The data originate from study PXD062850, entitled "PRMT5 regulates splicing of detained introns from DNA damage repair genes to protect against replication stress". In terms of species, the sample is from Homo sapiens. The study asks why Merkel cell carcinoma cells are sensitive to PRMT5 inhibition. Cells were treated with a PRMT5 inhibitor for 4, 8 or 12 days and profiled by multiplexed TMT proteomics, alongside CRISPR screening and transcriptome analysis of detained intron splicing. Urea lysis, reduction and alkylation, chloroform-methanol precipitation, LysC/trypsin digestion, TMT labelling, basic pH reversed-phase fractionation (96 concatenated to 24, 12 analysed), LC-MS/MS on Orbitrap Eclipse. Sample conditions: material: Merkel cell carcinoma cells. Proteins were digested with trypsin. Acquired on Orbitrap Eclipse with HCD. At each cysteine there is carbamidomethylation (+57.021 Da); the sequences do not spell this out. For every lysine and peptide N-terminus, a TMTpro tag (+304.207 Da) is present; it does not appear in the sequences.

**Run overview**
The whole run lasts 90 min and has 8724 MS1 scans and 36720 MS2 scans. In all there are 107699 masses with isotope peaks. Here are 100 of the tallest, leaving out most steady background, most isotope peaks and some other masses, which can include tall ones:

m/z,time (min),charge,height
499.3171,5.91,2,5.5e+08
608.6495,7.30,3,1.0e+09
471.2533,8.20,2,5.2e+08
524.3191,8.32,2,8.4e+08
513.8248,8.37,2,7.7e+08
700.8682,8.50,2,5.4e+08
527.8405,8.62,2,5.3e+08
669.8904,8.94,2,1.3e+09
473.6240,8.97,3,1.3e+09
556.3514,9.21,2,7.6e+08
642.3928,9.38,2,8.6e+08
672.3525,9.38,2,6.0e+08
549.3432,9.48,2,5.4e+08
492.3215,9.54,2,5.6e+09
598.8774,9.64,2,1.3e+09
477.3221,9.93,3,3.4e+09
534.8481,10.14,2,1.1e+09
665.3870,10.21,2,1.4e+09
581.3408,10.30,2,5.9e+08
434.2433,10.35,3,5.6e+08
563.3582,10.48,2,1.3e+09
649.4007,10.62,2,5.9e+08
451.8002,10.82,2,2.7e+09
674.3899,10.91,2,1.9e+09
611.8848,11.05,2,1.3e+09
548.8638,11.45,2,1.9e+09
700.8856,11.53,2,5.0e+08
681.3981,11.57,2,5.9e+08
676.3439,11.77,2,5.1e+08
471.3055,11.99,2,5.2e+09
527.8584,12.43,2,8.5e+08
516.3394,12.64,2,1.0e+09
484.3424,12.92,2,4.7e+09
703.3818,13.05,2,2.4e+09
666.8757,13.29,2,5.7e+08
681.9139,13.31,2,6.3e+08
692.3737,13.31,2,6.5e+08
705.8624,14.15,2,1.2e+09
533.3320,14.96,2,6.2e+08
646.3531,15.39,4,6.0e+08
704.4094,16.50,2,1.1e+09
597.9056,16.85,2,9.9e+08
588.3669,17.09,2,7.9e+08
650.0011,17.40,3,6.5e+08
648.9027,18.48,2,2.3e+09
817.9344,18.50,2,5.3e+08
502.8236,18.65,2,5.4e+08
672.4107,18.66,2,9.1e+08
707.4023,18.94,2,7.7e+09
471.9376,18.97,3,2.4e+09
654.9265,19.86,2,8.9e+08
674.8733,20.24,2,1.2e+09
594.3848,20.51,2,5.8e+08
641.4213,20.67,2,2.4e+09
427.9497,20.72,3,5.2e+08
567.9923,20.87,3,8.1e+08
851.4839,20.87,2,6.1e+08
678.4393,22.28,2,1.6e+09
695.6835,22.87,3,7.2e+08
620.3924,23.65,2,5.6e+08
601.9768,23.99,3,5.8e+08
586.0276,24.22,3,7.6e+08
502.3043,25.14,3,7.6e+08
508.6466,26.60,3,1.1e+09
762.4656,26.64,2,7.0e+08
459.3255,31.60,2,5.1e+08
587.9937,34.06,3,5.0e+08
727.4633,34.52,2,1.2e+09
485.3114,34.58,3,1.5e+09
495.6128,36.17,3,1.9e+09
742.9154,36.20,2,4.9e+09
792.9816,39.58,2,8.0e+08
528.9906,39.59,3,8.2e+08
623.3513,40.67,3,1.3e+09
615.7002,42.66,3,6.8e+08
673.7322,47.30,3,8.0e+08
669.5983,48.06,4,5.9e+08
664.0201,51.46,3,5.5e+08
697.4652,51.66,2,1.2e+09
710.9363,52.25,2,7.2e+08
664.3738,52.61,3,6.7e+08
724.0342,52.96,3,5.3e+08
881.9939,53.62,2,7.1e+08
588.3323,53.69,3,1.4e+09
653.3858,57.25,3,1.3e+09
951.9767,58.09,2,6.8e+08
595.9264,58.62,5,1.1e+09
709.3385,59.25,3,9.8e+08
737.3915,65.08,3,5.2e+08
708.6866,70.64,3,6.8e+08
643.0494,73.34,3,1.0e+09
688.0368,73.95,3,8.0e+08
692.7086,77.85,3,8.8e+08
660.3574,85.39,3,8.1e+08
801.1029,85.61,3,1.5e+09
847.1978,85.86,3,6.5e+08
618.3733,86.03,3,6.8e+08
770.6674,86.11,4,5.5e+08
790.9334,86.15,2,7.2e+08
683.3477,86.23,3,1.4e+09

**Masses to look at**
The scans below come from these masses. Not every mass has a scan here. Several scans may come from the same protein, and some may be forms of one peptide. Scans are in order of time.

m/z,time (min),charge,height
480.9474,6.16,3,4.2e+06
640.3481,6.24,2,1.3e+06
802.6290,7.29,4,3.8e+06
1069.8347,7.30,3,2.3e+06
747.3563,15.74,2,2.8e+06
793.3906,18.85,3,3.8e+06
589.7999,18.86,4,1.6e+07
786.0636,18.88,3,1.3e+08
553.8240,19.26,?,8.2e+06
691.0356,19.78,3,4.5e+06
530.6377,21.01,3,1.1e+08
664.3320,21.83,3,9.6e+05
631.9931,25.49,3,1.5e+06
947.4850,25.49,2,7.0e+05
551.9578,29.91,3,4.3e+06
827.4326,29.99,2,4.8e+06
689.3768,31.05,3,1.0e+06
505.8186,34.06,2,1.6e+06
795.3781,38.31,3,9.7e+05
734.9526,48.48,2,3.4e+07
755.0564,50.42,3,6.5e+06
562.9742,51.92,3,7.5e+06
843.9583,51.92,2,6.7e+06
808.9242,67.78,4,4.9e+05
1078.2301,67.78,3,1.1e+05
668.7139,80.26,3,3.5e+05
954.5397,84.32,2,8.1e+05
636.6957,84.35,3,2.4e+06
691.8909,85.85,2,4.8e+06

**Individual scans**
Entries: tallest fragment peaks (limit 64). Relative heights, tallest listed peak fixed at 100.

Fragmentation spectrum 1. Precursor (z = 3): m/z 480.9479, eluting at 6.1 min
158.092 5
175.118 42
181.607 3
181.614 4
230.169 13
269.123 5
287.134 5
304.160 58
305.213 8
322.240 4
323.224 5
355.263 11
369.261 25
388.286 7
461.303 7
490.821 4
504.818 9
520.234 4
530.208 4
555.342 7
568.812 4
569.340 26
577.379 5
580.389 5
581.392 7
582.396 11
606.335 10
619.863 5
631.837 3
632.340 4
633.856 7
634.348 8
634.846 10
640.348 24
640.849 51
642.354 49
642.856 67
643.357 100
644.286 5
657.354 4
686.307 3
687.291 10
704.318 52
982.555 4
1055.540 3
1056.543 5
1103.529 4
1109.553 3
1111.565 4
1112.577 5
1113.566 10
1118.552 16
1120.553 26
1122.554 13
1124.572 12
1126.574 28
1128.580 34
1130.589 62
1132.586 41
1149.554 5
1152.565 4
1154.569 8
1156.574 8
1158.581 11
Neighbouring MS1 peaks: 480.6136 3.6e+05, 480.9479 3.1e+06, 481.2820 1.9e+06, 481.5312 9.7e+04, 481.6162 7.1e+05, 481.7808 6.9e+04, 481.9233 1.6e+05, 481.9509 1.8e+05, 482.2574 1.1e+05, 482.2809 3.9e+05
Explained peaks:
- y1+, 175.118
- y2+, 304.160
- y4+, 520.234
- y6+, 704.318
- b1++, 369.261
- b3++, 461.303
- b4++, 504.818
- b5++, 569.340
- b6++, 633.856
- y1-NH3+, 158.092
- y2-NH3+, 287.134
- y6-H2O+, 686.307
- y6-NH3+, 687.291
- PSSEE internal, 530.208
- cleaved tag, 305.213
Proposed peptides:
1. KPSSEER	0.98
Source protein: PC4 and SFRS1-interacting protein (PSIP1, O75475)

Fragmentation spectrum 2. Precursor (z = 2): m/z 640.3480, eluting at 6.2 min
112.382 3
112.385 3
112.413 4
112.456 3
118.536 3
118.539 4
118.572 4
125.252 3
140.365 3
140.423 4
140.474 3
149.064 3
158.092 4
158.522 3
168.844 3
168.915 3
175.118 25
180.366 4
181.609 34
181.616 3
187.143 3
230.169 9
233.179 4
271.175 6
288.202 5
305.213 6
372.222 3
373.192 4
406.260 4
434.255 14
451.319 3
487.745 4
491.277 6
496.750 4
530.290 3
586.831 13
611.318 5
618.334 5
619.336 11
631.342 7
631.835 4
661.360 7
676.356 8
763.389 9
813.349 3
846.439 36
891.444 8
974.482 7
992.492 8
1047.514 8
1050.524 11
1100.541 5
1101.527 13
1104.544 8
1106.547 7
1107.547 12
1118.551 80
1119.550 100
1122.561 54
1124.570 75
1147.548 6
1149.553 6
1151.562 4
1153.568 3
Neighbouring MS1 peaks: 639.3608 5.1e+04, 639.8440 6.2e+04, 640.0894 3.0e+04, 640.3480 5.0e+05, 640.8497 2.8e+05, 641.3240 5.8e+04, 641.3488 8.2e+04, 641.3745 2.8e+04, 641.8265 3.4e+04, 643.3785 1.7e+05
Explained peaks:
- y1+, 175.118
- y2+, 288.202
- y6+, 661.360
- y8+, 846.439
- b1+, 434.255
- b2+, 491.277
- b3+, 619.336
- b4+, 676.356
- b5+, 763.389
- b6+, 891.444
- b7+, 992.492
- y1-NH3+, 158.092
- y2-NH3+, 271.175
- y3-NH3+, 372.222
- b7-H2O+, 974.482
- a1+, 406.260
- precursor-H2O++, 631.342
- precursor-NH3++, 631.835
- cleaved tag, 305.213
Proposed peptides:
1. EGQGSQTLR	0.99
Source protein: Proton-coupled zinc antiporter SLC30A9, mitochondrial (SLC30A9, Q6PML9)

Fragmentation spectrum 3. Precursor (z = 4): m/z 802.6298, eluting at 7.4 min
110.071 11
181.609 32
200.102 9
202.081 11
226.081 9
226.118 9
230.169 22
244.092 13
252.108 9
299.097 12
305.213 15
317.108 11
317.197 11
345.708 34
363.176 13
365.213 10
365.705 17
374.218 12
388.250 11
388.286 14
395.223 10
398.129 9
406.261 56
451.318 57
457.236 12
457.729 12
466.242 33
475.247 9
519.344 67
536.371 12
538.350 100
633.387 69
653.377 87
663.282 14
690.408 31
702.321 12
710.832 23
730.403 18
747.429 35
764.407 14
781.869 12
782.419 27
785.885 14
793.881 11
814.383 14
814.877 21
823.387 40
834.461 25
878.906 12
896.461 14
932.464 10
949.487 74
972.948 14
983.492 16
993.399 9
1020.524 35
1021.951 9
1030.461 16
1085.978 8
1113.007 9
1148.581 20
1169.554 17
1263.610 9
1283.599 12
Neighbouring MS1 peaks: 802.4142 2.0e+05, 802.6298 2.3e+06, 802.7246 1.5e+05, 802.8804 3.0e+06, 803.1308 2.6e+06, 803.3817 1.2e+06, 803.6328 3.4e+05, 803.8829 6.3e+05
Explained peaks:
- y1+, 451.318
- y2+, 538.350
- y3+, 653.377
- y4+, 782.419
- y5+, 896.461
- y6+, 983.492
- y8+, 1169.554
- y9+, 1283.599
- y10++, 710.832
- y12++, 823.387
- y15++, 972.948
- y16++, 1030.461
- b1+, 406.261
- b2+, 519.344
- b3+, 633.387
- b4+, 690.408
- b5+, 747.429
- b6+, 834.461
- b7+, 949.487
- b8+, 1020.524
- b9+, 1148.581
- b10+, 1263.610
- b19++, 1113.007
- y4-H2O+, 764.407
- y10-NH3++, 702.321
- y12-H2O++, 814.383
- y12-NH3++, 814.877
- y13-NH3++, 878.906
- y16-NH3++, 1021.951
- y17-NH3++, 1085.978
- b5-NH3+, 730.403
- b7-NH3+, 932.464
- AQ internal, 200.102
- SN internal, 202.081
- QP internal, 226.118
- QD internal, 244.092
- HN internal, 252.108
- GGSD internal, 317.108
- PQH internal, 363.176
- PQHNGE internal, 663.282
- imm H, 110.071
- cleaved tag, 305.213
Proposed peptides:
1. TLNGGSDAQDGNQPQHNGESNEDSK	0.99
Source protein: PC4 and SFRS1-interacting protein (PSIP1, O75475)

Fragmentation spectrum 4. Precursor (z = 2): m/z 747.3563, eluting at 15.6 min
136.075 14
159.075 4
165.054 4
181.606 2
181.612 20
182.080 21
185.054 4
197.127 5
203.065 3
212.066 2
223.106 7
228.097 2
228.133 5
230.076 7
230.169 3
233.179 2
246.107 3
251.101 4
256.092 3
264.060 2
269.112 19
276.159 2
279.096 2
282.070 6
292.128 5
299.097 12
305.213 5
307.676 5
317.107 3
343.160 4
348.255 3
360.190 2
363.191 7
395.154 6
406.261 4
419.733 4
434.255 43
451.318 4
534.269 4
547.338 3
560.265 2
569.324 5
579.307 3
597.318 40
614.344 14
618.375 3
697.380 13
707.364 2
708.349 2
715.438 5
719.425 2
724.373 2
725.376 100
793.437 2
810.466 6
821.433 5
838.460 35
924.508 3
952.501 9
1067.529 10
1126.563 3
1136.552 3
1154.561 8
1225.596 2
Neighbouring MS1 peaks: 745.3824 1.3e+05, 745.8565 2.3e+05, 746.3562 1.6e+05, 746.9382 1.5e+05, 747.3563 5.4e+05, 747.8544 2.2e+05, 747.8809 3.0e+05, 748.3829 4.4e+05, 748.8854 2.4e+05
Explained peaks:
- y1+, 182.080
- y2+, 269.112
- b1+, 434.255
- b2+, 597.318
- b3+, 725.376
- b4+, 838.460
- b5+, 952.501
- b6+, 1067.529
- b7+, 1154.561
- b8+, 1225.596
- y2-H2O+, 251.101
- b2-H2O+, 579.307
- b3-H2O+, 707.364
- b3-NH3+, 708.349
- b4-NH3+, 821.433
- b7-H2O+, 1136.552
- a1+, 406.261
- a2+, 569.324
- a3+, 697.380
- a4+, 810.466
- a5+, 924.508
- a7+, 1126.563
- SA internal, 159.075
- DS-H2O internal, 185.054
- DS internal, 203.065
- SAS-H2O internal, 228.097
- LN internal, 228.133
- ND internal, 230.076
- SAS internal, 246.107
- YQ internal, 292.128
- NDS-H2O internal, 299.097
- NDS internal, 317.107
- LND internal, 343.160
- imm Y, 136.075
- cleaved tag, 305.213
Proposed peptides:
1. EYQLNDSASY	0.99
Source protein: Guanine nucleotide-binding protein G(i) subunit alpha-3 (GNAI3, P08754) (or a close relative)

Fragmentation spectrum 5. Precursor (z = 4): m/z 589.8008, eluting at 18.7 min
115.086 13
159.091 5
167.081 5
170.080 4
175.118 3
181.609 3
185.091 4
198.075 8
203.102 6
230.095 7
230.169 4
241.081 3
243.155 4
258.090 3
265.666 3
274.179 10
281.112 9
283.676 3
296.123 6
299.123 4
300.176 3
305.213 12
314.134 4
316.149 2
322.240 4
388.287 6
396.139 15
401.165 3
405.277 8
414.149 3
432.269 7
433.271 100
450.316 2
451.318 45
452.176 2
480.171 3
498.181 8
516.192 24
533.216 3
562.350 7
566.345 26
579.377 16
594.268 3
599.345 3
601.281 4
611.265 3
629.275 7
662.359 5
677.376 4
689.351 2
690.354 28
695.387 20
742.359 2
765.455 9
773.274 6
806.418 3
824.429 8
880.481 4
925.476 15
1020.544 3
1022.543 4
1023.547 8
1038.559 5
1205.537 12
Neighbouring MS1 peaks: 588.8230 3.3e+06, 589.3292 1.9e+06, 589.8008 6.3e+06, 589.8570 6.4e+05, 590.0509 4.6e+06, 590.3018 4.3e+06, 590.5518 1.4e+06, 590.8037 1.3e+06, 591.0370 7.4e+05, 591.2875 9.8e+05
Explained peaks:
- y1+, 451.318
- y2+, 566.345
- y2++, 283.676
- y3+, 695.387
- y4+, 824.429
- y5+, 925.476
- y6+, 1038.559
- b1+, 433.271
- b3+, 690.354
- b8+, 1205.537
- y3-H2O+, 677.376
- y4-H2O+, 806.418
- y6-H2O+, 1020.544
- a1+, 405.277
- a3+, 662.359
- PS-H2O internal, 167.081
- PS internal, 185.091
- PC-CO internal, 230.095
- PC internal, 258.090
- PSE-H2O internal, 296.123
- PSE internal, 314.134
- SDI internal, 316.149
- PSES internal, 401.165
- PSESD internal, 516.192
- PSESDI internal, 629.275
- cleaved tag, 305.213
Proposed peptides:
1. QPCPSESDIITEEDK	0.99
Source protein: PC4 and SFRS1-interacting protein (PSIP1, O75475)

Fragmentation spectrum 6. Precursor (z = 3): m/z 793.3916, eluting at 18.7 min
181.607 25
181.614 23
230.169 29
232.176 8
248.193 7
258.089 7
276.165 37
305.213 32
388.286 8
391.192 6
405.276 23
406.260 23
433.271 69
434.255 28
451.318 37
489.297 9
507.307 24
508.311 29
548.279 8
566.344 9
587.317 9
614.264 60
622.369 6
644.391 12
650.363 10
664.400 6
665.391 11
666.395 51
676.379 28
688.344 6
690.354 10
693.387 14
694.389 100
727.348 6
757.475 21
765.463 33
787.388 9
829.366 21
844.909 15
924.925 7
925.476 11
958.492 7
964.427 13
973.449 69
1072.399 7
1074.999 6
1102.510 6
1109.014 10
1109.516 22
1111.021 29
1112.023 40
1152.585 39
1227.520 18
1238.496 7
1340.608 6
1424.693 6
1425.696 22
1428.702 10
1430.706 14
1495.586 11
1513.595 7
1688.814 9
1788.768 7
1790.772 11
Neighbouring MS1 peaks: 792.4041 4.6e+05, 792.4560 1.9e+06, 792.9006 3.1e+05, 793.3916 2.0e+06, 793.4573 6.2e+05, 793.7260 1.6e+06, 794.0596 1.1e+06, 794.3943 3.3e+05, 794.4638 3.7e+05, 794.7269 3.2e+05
Relative to scan 5, the neutral mass is about 21.98 Da heavier. Recurring here: scan 5's b1+, b3+, y1+, y2+ and y5+. Shifted by that mass: that scan's b8+ to 1227.520.
Explained peaks:
- y1+, 451.318
- y2+, 566.344
- y5+, 925.476
- y9++, 688.344
- y12+, 1688.814
- y12++, 844.909
- y13++, 924.925
- y14++, 973.449
- b1+, 433.271
- b3+, 690.354
- b8+, 1227.520
- b9+, 1340.608
- a1+, 405.276
- precursor-H2O+++, 787.388
- cleaved tag, 305.213
Proposed peptides:
1. QPCPSESDIITEEDK, carrying a sodium ion in place of a proton (+21.982 Da) at an undetermined site	0.90
Source protein: PC4 and SFRS1-interacting protein (PSIP1, O75475)

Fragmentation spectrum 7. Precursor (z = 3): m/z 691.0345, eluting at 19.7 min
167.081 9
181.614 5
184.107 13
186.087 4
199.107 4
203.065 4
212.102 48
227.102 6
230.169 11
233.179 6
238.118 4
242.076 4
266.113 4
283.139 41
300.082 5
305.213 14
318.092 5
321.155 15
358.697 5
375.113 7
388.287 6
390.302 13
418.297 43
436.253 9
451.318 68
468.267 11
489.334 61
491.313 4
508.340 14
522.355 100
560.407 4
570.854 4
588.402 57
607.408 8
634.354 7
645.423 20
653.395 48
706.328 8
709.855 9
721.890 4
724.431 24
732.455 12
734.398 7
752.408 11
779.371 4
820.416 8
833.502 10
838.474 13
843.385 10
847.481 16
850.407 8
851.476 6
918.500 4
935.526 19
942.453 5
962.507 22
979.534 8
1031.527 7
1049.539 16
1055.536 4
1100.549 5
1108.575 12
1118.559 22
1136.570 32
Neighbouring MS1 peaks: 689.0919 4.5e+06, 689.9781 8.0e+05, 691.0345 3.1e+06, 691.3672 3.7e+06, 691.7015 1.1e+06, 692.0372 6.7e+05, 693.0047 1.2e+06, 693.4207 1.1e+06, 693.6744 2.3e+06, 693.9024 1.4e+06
Explained peaks:
- y1+, 451.318
- y2+, 522.355
- y3+, 653.395
- y4+, 724.431
- y5+, 838.474
- y6+, 935.526
- y6++, 468.267
- b1+, 418.297
- b2+, 489.334
- b3+, 588.402
- b4+, 645.423
- b5+, 732.455
- b6+, 847.481
- b7+, 962.507
- b8+, 1049.539
- b9+, 1136.570
- y6-NH3+, 918.500
- b8-H2O+, 1031.527
- b9-H2O+, 1118.559
- a1+, 390.302
- a3+, 560.407
- a9+, 1108.575
- PN-CO internal, 184.107
- NA internal, 186.087
- SD internal, 203.065
- PN internal, 212.102
- PNA internal, 283.139
- SDD-H2O internal, 300.082
- SDD internal, 318.092
- GSDD internal, 375.113
- cleaved tag, 305.213
Proposed peptides:
1. IAVGSDDSSPNAMAK	0.99
Source protein: Nucleoporin SEH1 (SEH1L, Q96EE3)

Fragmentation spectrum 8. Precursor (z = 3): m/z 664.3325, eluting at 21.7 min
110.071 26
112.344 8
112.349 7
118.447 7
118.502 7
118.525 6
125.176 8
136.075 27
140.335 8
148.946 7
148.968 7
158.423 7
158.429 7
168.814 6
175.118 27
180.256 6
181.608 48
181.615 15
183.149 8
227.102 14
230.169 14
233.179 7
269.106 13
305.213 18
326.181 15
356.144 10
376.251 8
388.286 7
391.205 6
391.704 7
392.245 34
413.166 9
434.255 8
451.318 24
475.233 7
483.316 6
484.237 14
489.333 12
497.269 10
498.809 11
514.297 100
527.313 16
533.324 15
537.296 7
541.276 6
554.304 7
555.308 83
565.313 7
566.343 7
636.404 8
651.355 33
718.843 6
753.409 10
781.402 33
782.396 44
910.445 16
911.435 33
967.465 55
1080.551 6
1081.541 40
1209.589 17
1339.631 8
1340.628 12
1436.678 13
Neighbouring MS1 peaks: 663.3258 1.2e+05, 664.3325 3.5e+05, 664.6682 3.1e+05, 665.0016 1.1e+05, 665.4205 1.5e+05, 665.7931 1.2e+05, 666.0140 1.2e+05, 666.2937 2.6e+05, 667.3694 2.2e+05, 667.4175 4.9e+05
Explained peaks:
- y1+, 175.118
- y4+, 514.297
- y5+, 651.355
- y5++, 326.181
- y6+, 782.396
- y6++, 391.704
- y7+, 911.435
- y9+, 1081.541
- y9++, 541.276
- y11+, 1339.631
- y12+, 1436.678
- y12++, 718.843
- b1+, 392.245
- b2+, 555.308
- b4+, 781.402
- b5+, 910.445
- b6+, 967.465
- b7+, 1080.551
- b8+, 1209.589
- b9+, 1340.628
- y4-NH3+, 497.269
- b2-H2O+, 537.296
- a2+, 527.313
- a4+, 753.409
- PE internal, 227.102
- MH internal, 269.106
- PEE internal, 356.144
- PEEG internal, 413.166
- imm H, 110.071
- imm Y, 136.075
- cleaved tag, 305.213
Proposed peptides:
1. SYPEEGLEMHPLER	0.99
Source protein: Insulin receptor substrate 1 (IRS1, P35568)

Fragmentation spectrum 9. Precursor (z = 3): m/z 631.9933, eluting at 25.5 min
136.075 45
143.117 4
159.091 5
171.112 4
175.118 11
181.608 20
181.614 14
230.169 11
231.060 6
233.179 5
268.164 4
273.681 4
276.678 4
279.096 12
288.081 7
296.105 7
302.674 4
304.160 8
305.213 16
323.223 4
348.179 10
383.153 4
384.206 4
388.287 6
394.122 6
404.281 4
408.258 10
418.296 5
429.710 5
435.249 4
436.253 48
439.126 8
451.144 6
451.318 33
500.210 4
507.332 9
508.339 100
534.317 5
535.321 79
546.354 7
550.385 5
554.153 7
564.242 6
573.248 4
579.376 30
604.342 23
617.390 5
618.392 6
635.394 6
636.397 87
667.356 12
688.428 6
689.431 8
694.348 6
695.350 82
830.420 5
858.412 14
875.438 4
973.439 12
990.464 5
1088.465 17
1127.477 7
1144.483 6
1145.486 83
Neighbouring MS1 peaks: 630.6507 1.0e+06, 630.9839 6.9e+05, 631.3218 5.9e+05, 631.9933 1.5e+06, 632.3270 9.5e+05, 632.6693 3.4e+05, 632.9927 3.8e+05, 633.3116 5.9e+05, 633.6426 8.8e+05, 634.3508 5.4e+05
Explained peaks:
- y1+, 451.318
- y2+, 508.339
- y3+, 579.376
- y4+, 636.397
- b1+, 436.253
- b2+, 535.321
- b3+, 695.350
- b4+, 858.412
- b5+, 973.439
- b6+, 1088.465
- b7+, 1145.486
- b7-H2O+, 1127.477
- a1+, 408.258
- a3+, 667.356
- a4+, 830.420
- GL-CO internal, 143.117
- GL internal, 171.112
- DD internal, 231.060
- YD internal, 279.096
- DDG internal, 288.081
- YDD internal, 394.122
- CYD internal, 439.126
- YDDG internal, 451.144
- CYDD internal, 554.153
- imm Y, 136.075
- cleaved tag, 305.213
Proposed peptides:
1. MVCYDDGLGAGK	0.99
Source protein: Integrin beta-1-binding protein 1 (ITGB1BP1, O14713)

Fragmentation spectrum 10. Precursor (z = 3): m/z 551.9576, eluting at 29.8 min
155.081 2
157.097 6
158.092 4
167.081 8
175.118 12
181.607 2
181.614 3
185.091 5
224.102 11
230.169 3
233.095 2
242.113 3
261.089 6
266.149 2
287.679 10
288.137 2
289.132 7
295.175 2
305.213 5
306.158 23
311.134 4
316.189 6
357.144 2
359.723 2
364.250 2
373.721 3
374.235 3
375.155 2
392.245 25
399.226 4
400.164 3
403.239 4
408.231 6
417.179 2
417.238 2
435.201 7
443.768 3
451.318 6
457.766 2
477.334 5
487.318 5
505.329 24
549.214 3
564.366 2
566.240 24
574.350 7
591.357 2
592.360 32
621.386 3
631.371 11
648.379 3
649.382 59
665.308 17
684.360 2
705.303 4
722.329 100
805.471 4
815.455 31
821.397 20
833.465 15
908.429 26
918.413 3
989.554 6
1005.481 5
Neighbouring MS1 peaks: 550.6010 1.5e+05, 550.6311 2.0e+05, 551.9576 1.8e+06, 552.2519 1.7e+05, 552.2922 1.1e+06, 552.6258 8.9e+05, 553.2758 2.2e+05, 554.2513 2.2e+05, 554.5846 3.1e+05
Explained peaks:
- y1+, 175.118
- y2+, 306.158
- y3+, 435.201
- y4+, 566.240
- y5+, 665.308
- y6+, 722.329
- y7+, 821.397
- y8+, 908.429
- y9+, 1005.481
- b1+, 392.245
- b2+, 505.329
- b3+, 592.360
- b4+, 649.382
- b6+, 833.465
- b8+, 989.554
- y1-NH3+, 158.092
- y2-NH3+, 289.132
- y4-NH3+, 549.214
- y6-NH3+, 705.303
- b2-H2O+, 487.318
- b3-H2O+, 574.350
- b4-H2O+, 631.371
- b6-H2O+, 815.455
- a1+, 364.250
- a2+, 477.334
- a3+, 564.366
- a4+, 621.386
- a6+, 805.471
- GP internal, 155.081
- VG internal, 157.097
- PS-H2O internal, 167.081
- PS internal, 185.091
- SGP-H2O internal, 224.102
- ME-CO internal, 233.095
- SGP internal, 242.113
- ME internal, 261.089
- GVM internal, 288.137
- GVME internal, 417.179
- cleaved tag, 305.213
Proposed peptides:
1. SISGPSVGVMEMR	0.99
Source protein: Nucleoporin NUP35 (NUP35, Q8NFH5)

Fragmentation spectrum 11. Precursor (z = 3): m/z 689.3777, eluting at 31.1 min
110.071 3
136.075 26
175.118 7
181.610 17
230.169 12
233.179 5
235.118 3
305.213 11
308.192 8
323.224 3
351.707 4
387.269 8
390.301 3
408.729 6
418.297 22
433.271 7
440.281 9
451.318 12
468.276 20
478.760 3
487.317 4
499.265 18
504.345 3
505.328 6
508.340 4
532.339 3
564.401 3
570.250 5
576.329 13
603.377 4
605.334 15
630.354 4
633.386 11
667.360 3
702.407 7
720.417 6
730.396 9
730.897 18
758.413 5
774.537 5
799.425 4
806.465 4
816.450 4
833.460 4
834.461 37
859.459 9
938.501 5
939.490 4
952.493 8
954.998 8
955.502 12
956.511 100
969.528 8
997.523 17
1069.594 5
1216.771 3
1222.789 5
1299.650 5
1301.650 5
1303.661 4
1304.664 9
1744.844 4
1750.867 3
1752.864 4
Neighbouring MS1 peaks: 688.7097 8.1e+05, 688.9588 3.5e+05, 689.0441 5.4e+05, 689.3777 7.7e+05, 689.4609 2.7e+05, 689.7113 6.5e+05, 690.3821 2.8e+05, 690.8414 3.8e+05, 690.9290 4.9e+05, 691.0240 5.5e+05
Explained peaks:
- y1+, 175.118
- y3+, 387.269
- y5+, 630.354
- y6+, 758.413
- y7+, 859.459
- y8+, 956.511
- y8++, 478.760
- y9+, 1069.594
- b1+, 418.297
- b2+, 505.328
- b3+, 633.386
- b4+, 720.417
- b5+, 834.461
- b6+, 997.523
- y8-H2O+, 938.501
- y8-NH3+, 939.490
- b2-H2O+, 487.317
- b4-H2O+, 702.407
- b5-H2O+, 816.450
- a1+, 390.301
- a5+, 806.465
- a6+, 969.528
- PTQQD internal, 570.250
- imm Y, 136.075
- cleaved tag, 305.213
Proposed peptides:
1. ISQSNYIPTQQDVLR	0.99
Source protein: Guanine nucleotide-binding protein G(i) subunit alpha-3 (GNAI3, P08754)

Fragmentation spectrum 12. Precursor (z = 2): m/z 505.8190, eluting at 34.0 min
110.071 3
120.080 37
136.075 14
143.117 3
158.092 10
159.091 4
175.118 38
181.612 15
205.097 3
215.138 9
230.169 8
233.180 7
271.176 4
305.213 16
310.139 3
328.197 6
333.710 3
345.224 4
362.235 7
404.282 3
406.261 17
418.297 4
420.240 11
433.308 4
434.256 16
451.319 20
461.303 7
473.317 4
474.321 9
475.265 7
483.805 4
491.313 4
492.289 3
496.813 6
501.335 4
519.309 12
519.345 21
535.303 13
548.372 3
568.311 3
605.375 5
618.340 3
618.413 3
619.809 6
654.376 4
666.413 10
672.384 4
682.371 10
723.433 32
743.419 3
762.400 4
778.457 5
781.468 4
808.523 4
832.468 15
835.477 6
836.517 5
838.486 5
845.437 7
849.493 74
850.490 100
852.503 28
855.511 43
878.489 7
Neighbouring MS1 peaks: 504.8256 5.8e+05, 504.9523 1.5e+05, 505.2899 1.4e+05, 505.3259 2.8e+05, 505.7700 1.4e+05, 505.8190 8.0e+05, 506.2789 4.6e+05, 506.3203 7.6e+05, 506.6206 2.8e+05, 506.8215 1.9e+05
Explained peaks: none made
Proposed peptides: no confident match

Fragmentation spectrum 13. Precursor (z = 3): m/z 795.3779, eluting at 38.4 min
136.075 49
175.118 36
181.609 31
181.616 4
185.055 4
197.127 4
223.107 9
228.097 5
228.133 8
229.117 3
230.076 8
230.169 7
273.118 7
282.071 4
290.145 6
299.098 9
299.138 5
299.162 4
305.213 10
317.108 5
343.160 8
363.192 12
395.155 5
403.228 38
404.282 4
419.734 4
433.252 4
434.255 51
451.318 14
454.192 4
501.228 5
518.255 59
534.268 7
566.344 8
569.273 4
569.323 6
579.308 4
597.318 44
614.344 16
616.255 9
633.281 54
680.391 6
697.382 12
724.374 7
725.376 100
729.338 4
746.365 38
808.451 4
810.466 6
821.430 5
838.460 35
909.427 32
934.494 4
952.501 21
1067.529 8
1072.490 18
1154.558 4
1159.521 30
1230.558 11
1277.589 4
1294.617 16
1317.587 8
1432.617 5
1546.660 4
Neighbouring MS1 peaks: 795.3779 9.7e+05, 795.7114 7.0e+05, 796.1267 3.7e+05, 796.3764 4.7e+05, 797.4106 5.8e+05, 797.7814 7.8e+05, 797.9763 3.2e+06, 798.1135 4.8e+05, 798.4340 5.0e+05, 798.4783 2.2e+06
Relative to scan 4, this peptide measures about 890.41 Da heavier. Recurring here: scan 4's b1+, b2+, b3+, b4+, b5+, b6+ and b7+. Shifted by that mass: that scan's y1+ to 1072.490 (y8+ here), y2+ to 1159.521 (y9+ here).
Explained peaks:
- y1+, 175.118
- y2+, 290.145
- y3+, 403.228
- y4+, 518.255
- y5+, 633.281
- y6+, 746.365
- y7+, 909.427
- y8+, 1072.490
- y9+, 1159.521
- y10+, 1230.558
- y11+, 1317.587
- y12+, 1432.617
- y13+, 1546.660
- b1+, 434.255
- b2+, 597.318
- b3+, 725.376
- b4+, 838.460
- b5+, 952.501
- b6+, 1067.529
- b7+, 1154.558
- y2-NH3+, 273.118
- y4-NH3+, 501.228
- y5-NH3+, 616.255
- y6-NH3+, 729.338
- b2-H2O+, 579.308
- b4-NH3+, 821.430
- b5-H2O+, 934.494
- b9-H2O+, 1294.617
- a2+, 569.323
- a3+, 697.382
- a4+, 810.466
- LN internal, 228.133
- LN(deam) internal, 229.117
- ND internal, 230.076
- NDS-H2O internal, 299.098
- NDS internal, 317.108
- LND internal, 343.160
- imm Y, 136.075
- cleaved tag, 305.213
Proposed peptides:
1. EYQLNDSASYYLN(deam)DLDR	0.99
Source protein: Guanine nucleotide-binding protein G(i) subunit alpha-3 (GNAI3, P08754)

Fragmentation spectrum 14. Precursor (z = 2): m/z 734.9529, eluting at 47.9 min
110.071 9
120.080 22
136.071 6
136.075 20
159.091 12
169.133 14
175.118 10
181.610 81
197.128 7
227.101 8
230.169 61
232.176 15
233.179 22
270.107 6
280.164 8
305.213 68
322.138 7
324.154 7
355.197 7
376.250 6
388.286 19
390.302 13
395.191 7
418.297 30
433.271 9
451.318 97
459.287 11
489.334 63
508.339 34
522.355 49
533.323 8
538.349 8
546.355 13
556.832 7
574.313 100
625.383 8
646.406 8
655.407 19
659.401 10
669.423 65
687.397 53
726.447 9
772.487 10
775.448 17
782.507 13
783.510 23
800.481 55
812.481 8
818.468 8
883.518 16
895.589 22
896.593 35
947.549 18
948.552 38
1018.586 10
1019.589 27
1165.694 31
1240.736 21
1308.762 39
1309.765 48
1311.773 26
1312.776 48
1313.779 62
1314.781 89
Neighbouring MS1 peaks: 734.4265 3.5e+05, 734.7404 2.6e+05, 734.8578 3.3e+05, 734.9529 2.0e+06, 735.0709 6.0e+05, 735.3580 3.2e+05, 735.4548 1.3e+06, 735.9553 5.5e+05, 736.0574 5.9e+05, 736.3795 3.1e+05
Explained peaks:
- y1+, 451.318
- y2+, 522.355
- y3+, 669.423
- y4+, 782.507
- y5+, 895.589
- b2+, 459.287
- b3+, 574.313
- b4+, 687.397
- b5+, 800.481
- b6+, 947.549
- b7+, 1018.586
- a4+, 659.401
- a5+, 772.487
- imm F, 120.080
- cleaved tag, 305.213
Proposed peptides:
1. PGDLIFAK	0.99
Source protein: PC4 and SFRS1-interacting protein (PSIP1, O75475)

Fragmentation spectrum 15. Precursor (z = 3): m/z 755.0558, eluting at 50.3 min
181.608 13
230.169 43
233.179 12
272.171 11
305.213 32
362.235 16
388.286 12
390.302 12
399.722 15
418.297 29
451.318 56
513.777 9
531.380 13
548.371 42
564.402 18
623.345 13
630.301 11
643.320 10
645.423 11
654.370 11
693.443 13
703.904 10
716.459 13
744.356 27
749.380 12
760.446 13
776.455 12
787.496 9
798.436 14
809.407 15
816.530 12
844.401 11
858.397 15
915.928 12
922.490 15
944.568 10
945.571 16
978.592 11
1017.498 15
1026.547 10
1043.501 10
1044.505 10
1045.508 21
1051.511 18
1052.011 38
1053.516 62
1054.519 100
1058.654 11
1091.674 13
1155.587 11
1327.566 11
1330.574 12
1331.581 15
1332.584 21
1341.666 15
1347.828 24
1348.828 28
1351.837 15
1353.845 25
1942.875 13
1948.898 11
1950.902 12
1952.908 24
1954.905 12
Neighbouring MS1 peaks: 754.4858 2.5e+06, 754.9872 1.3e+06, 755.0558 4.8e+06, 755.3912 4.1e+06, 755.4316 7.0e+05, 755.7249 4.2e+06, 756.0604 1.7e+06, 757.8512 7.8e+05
Explained peaks:
- y1+, 451.318
- y2+, 548.371
- y4+, 776.455
- y6+, 1026.547
- y6++, 513.777
- y7+, 1155.587
- y8+, 1341.666
- b1+, 362.235
- b3+, 623.345
- b5+, 809.407
- b6+, 922.490
- precursor-NH3+++, 749.380
- cleaved tag, 305.213
Proposed peptides:
1. GFNEGLWEIDNNPK plus a sodium ion in place of a proton (+21.982 Da), site not determined	0.90
Source protein: PC4 and SFRS1-interacting protein (PSIP1, O75475)

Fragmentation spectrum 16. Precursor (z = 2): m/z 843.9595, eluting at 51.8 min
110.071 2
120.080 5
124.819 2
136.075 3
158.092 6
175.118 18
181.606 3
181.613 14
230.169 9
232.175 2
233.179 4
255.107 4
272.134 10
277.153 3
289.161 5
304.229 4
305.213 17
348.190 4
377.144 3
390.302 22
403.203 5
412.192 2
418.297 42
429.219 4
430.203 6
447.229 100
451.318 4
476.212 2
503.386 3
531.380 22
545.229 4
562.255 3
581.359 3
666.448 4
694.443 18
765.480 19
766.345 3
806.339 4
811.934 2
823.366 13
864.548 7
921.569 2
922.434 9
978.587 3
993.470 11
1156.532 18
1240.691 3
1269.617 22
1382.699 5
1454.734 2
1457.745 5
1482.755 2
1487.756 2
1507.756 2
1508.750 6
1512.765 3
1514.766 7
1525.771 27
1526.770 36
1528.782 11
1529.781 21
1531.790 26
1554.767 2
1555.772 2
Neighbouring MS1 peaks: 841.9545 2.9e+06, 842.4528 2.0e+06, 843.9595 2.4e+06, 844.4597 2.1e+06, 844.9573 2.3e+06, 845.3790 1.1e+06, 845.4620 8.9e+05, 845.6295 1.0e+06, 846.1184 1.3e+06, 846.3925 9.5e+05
Explained peaks:
- y1+, 175.118
- y2+, 289.161
- y4+, 447.229
- y5+, 562.255
- y7+, 766.345
- y8+, 823.366
- y9+, 922.434
- y10+, 993.470
- y11+, 1156.532
- y12+, 1269.617
- b1+, 418.297
- b2+, 531.380
- b3+, 694.443
- b4+, 765.480
- b5+, 864.548
- b6+, 921.569
- b7+, 978.587
- b9+, 1240.691
- y1-NH3+, 158.092
- y2-NH3+, 272.134
- y4-H2O+, 429.219
- y4-NH3+, 430.203
- y5-NH3+, 545.229
- y8-NH3+, 806.339
- a1+, 390.302
- a2+, 503.386
- a3+, 666.448
- LY internal, 277.153
- LYA internal, 348.190
- GGFD internal, 377.144
- imm F, 120.080
- imm Y, 136.075
- cleaved tag, 305.213
Proposed peptides:
1. LLYAVGGFDGTNR	0.99
Source protein: Kelch-like ECH-associated protein 1 (KEAP1, Q14145)

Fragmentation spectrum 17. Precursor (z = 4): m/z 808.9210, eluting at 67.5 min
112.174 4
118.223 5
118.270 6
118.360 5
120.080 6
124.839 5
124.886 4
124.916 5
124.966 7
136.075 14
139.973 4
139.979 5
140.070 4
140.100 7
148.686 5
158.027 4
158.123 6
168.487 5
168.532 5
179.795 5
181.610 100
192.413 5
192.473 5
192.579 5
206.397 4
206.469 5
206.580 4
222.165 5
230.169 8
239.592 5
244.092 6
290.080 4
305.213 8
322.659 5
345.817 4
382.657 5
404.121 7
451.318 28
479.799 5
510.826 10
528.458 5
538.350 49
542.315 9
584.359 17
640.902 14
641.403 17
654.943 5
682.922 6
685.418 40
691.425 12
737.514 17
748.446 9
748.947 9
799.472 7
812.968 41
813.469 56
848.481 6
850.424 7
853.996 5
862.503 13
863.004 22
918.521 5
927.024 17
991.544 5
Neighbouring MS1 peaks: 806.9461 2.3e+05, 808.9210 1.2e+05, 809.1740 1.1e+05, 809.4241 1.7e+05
Explained peaks:
- y1+, 451.318
- y2+, 538.350
- y3+, 685.418
- y4+, 848.481
- b1+, 737.514
- b3++, 510.826
- b4++, 584.359
- b5++, 640.902
- b6++, 691.425
- b7++, 748.446
- b8++, 812.968
- b9++, 862.503
- b10++, 927.024
- b11++, 991.544
- b9-NH3++, 853.996
- NE internal, 244.092
- EC internal, 290.080
- CEN internal, 404.121
- imm F, 120.080
- imm Y, 136.075
- cleaved tag, 305.213
- b5++ 13C, 641.403
- b7++ 13C, 748.947
- b8++ 13C, 813.469
- b9++ 13C, 863.004
Proposed peptides:
1. KPWFLTNEVEECENYFSK	0.99
Source protein: NAD-capped RNA hydrolase NUDT12 (NUDT12, Q9BQG2)

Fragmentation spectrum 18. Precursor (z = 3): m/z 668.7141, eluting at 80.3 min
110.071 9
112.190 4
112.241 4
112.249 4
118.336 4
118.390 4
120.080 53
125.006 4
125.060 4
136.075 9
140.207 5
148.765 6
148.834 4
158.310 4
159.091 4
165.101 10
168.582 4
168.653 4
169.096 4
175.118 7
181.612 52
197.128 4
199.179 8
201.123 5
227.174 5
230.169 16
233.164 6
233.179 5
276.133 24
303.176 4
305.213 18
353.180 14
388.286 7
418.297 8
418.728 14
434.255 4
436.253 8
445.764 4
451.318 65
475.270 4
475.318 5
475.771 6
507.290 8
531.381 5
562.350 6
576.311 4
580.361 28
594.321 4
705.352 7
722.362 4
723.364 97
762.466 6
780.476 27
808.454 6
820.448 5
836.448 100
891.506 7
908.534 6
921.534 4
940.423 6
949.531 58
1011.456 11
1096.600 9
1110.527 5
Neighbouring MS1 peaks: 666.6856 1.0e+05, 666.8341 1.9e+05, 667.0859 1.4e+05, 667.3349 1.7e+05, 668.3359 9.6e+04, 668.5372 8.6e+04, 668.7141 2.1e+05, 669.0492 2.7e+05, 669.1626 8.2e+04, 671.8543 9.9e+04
Explained peaks:
- y1+, 451.318
- y2+, 580.361
- y4+, 780.476
- y5+, 908.534
- b1+, 436.253
- b2+, 507.290
- b3+, 594.321
- b4+, 723.364
- b5+, 836.448
- b6+, 949.531
- b7+, 1096.600
- y2-H2O+, 562.350
- y4-H2O+, 762.466
- y5-NH3+, 891.506
- y5-H2O++, 445.764
- b3-H2O+, 576.311
- b4-H2O+, 705.352
- a5+, 808.454
- a6+, 921.534
- LL-CO internal, 199.179
- LS internal, 201.123
- LL internal, 227.174
- FQ internal, 276.133
- imm F, 120.080
- cleaved tag, 305.213
Proposed peptides:
1. MASELLFQLSEK	0.99
Source protein: Zinc finger protein 827 (ZNF827, Q17R98)

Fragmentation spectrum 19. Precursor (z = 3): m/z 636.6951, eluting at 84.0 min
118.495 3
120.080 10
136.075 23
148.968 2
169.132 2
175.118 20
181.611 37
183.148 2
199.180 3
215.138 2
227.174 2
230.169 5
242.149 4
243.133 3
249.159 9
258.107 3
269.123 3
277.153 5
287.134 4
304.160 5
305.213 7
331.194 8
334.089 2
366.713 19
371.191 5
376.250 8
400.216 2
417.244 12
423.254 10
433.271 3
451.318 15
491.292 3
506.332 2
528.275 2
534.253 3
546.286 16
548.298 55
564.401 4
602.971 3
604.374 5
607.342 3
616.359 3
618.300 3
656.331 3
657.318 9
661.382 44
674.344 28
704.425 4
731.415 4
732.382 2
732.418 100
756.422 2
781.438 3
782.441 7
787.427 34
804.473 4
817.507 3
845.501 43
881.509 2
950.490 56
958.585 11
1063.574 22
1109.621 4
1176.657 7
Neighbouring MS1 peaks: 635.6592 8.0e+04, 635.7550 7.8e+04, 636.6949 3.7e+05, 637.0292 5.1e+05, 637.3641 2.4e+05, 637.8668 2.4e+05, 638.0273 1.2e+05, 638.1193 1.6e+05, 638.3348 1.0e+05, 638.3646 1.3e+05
Explained peaks:
- y1+, 175.118
- y2+, 304.160
- y3+, 417.244
- y4+, 546.286
- y5+, 674.344
- y6+, 787.427
- y7+, 950.490
- y8+, 1063.574
- y9+, 1176.657
- b1+, 376.250
- b2+, 433.271
- b3+, 548.298
- b4+, 661.382
- b5+, 732.418
- b6+, 845.501
- b7+, 958.585
- y2-NH3+, 287.134
- y3-NH3+, 400.216
- y4-H2O+, 528.275
- y5-H2O+, 656.331
- y5-NH3+, 657.318
- a5+, 704.425
- a6+, 817.507
- LL-CO internal, 199.180
- EI-CO internal, 215.138
- LL internal, 227.174
- LQ internal, 242.149
- EI internal, 243.133
- LY-CO internal, 249.159
- QE internal, 258.107
- LY internal, 277.153
- LQE internal, 371.191
- YLQE internal, 534.253
- imm Y, 136.075
- cleaved tag, 305.213
Proposed peptides:
1. AGDIALLYLQEIER	0.99
Source protein: Tetratricopeptide repeat protein 7B (TTC7B, Q86TV6)

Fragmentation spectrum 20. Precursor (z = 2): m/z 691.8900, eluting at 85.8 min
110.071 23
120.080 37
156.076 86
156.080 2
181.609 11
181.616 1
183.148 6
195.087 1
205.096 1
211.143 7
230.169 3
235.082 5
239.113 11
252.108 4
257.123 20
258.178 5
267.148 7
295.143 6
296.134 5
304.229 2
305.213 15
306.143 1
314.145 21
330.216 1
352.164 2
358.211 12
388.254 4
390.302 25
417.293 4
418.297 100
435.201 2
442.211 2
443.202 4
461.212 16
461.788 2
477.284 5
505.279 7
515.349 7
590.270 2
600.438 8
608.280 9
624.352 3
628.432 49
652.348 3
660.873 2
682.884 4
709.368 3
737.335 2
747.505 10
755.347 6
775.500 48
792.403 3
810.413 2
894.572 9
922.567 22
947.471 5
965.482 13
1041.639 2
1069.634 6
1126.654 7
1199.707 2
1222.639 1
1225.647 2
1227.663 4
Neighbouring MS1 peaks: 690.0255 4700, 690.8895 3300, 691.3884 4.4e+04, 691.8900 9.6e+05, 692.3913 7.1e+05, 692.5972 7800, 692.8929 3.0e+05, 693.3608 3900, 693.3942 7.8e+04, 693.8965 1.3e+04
Explained peaks:
- y1+, 156.076
- y2+, 257.123
- y3+, 314.145
- y4+, 461.212
- y5+, 608.280
- y6+, 755.347
- y8+, 965.482
- b1+, 418.297
- b2+, 515.349
- b3+, 628.432
- b4+, 775.500
- b5+, 922.567
- b6+, 1069.634
- b7+, 1126.654
- y2-H2O+, 239.113
- y3-H2O+, 296.134
- y4-H2O+, 443.202
- y5-H2O+, 590.270
- y6-H2O+, 737.335
- y8-H2O+, 947.471
- a1+, 390.302
- a3+, 600.438
- a4+, 747.505
- a5+, 894.572
- a6+, 1041.639
- precursor-H2O++, 682.884
- PI-CO internal, 183.148
- FG internal, 205.096
- PI internal, 211.143
- FF-CO internal, 267.148
- FF internal, 295.143
- FGT internal, 306.143
- FFG internal, 352.164
- PIF internal, 358.211
- FFF internal, 442.211
- PIFF internal, 505.279
- PIFFF internal, 652.348
- PIFFFG internal, 709.368
- imm H, 110.071
- imm F, 120.080
- cleaved tag, 305.213
Proposed peptides:
1. LPIFFFGTH	0.99
Source protein: PC4 and SFRS1-interacting protein (PSIP1, O75475)

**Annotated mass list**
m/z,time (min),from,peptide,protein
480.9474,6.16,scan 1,KPSSEER,PSIP1
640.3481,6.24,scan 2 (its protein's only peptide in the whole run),EGQGSQTLR,SLC30A9 (rests on one peptide)
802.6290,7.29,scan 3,TLNGGSDAQDGNQPQHNGESNEDSK,PSIP1
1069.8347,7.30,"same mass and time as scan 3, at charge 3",TLNGGSDAQDGNQPQHNGESNEDSK,PSIP1
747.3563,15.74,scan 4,EYQLNDSASY,GNAI3 (or a close relative)
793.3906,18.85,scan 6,QPCPSESDIITEEDK with a sodium ion in place of a proton (+21.982 Da) (unlocalised),PSIP1
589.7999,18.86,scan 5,QPCPSESDIITEEDK,PSIP1
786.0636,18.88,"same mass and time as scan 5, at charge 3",QPCPSESDIITEEDK,PSIP1
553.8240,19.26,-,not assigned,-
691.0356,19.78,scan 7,IAVGSDDSSPNAMAK,SEH1L
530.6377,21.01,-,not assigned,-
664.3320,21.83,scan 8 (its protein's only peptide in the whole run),SYPEEGLEMHPLER,IRS1 (rests on one peptide)
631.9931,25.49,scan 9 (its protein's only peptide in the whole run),MVCYDDGLGAGK,ITGB1BP1 (rests on one peptide)
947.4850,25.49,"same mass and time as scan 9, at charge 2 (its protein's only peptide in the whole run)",MVCYDDGLGAGK,ITGB1BP1 (rests on one peptide)
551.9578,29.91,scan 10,SISGPSVGVMEMR,NUP35
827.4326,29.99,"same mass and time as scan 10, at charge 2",SISGPSVGVMEMR,NUP35
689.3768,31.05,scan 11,ISQSNYIPTQQDVLR,GNAI3
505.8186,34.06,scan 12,not assigned,-
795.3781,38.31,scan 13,EYQLNDSASYYLN(deam)DLDR,GNAI3
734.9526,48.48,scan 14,PGDLIFAK,PSIP1
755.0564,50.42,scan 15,"GFNEGLWEIDNNPK plus a sodium ion in place of a proton (+21.982 Da), site not determined",PSIP1
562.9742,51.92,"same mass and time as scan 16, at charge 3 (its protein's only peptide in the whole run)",LLYAVGGFDGTNR,KEAP1 (rests on one peptide)
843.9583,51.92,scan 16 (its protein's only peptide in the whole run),LLYAVGGFDGTNR,KEAP1 (rests on one peptide)
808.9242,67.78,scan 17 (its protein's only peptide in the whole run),KPWFLTNEVEECENYFSK,NUDT12 (rests on one peptide)
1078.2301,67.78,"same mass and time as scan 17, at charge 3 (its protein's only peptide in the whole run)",KPWFLTNEVEECENYFSK,NUDT12 (rests on one peptide)
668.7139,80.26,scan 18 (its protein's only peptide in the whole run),MASELLFQLSEK,ZNF827 (rests on one peptide)
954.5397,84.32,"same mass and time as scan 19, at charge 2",AGDIALLYLQEIER,TTC7B
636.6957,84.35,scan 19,AGDIALLYLQEIER,TTC7B
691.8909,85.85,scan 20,LPIFFFGTH,PSIP1

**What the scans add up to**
- Scans 1, 3, 5, 6, 14, 15 and 20: 6 peptides of PC4 and SFRS1-interacting protein (PSIP1, O75475). These scans cover residues 7-14, 40-48, 76-89, 202-216, 477-501 and 511-517 of its 530 residues.
- Scans 4, 11 and 13: 3 peptides of Guanine nucleotide-binding protein G(i) subunit alpha-3 (GNAI3, P08754). These scans cover residues 145-176 of its 354 residues. 1 of the peptides could also come from a close relative.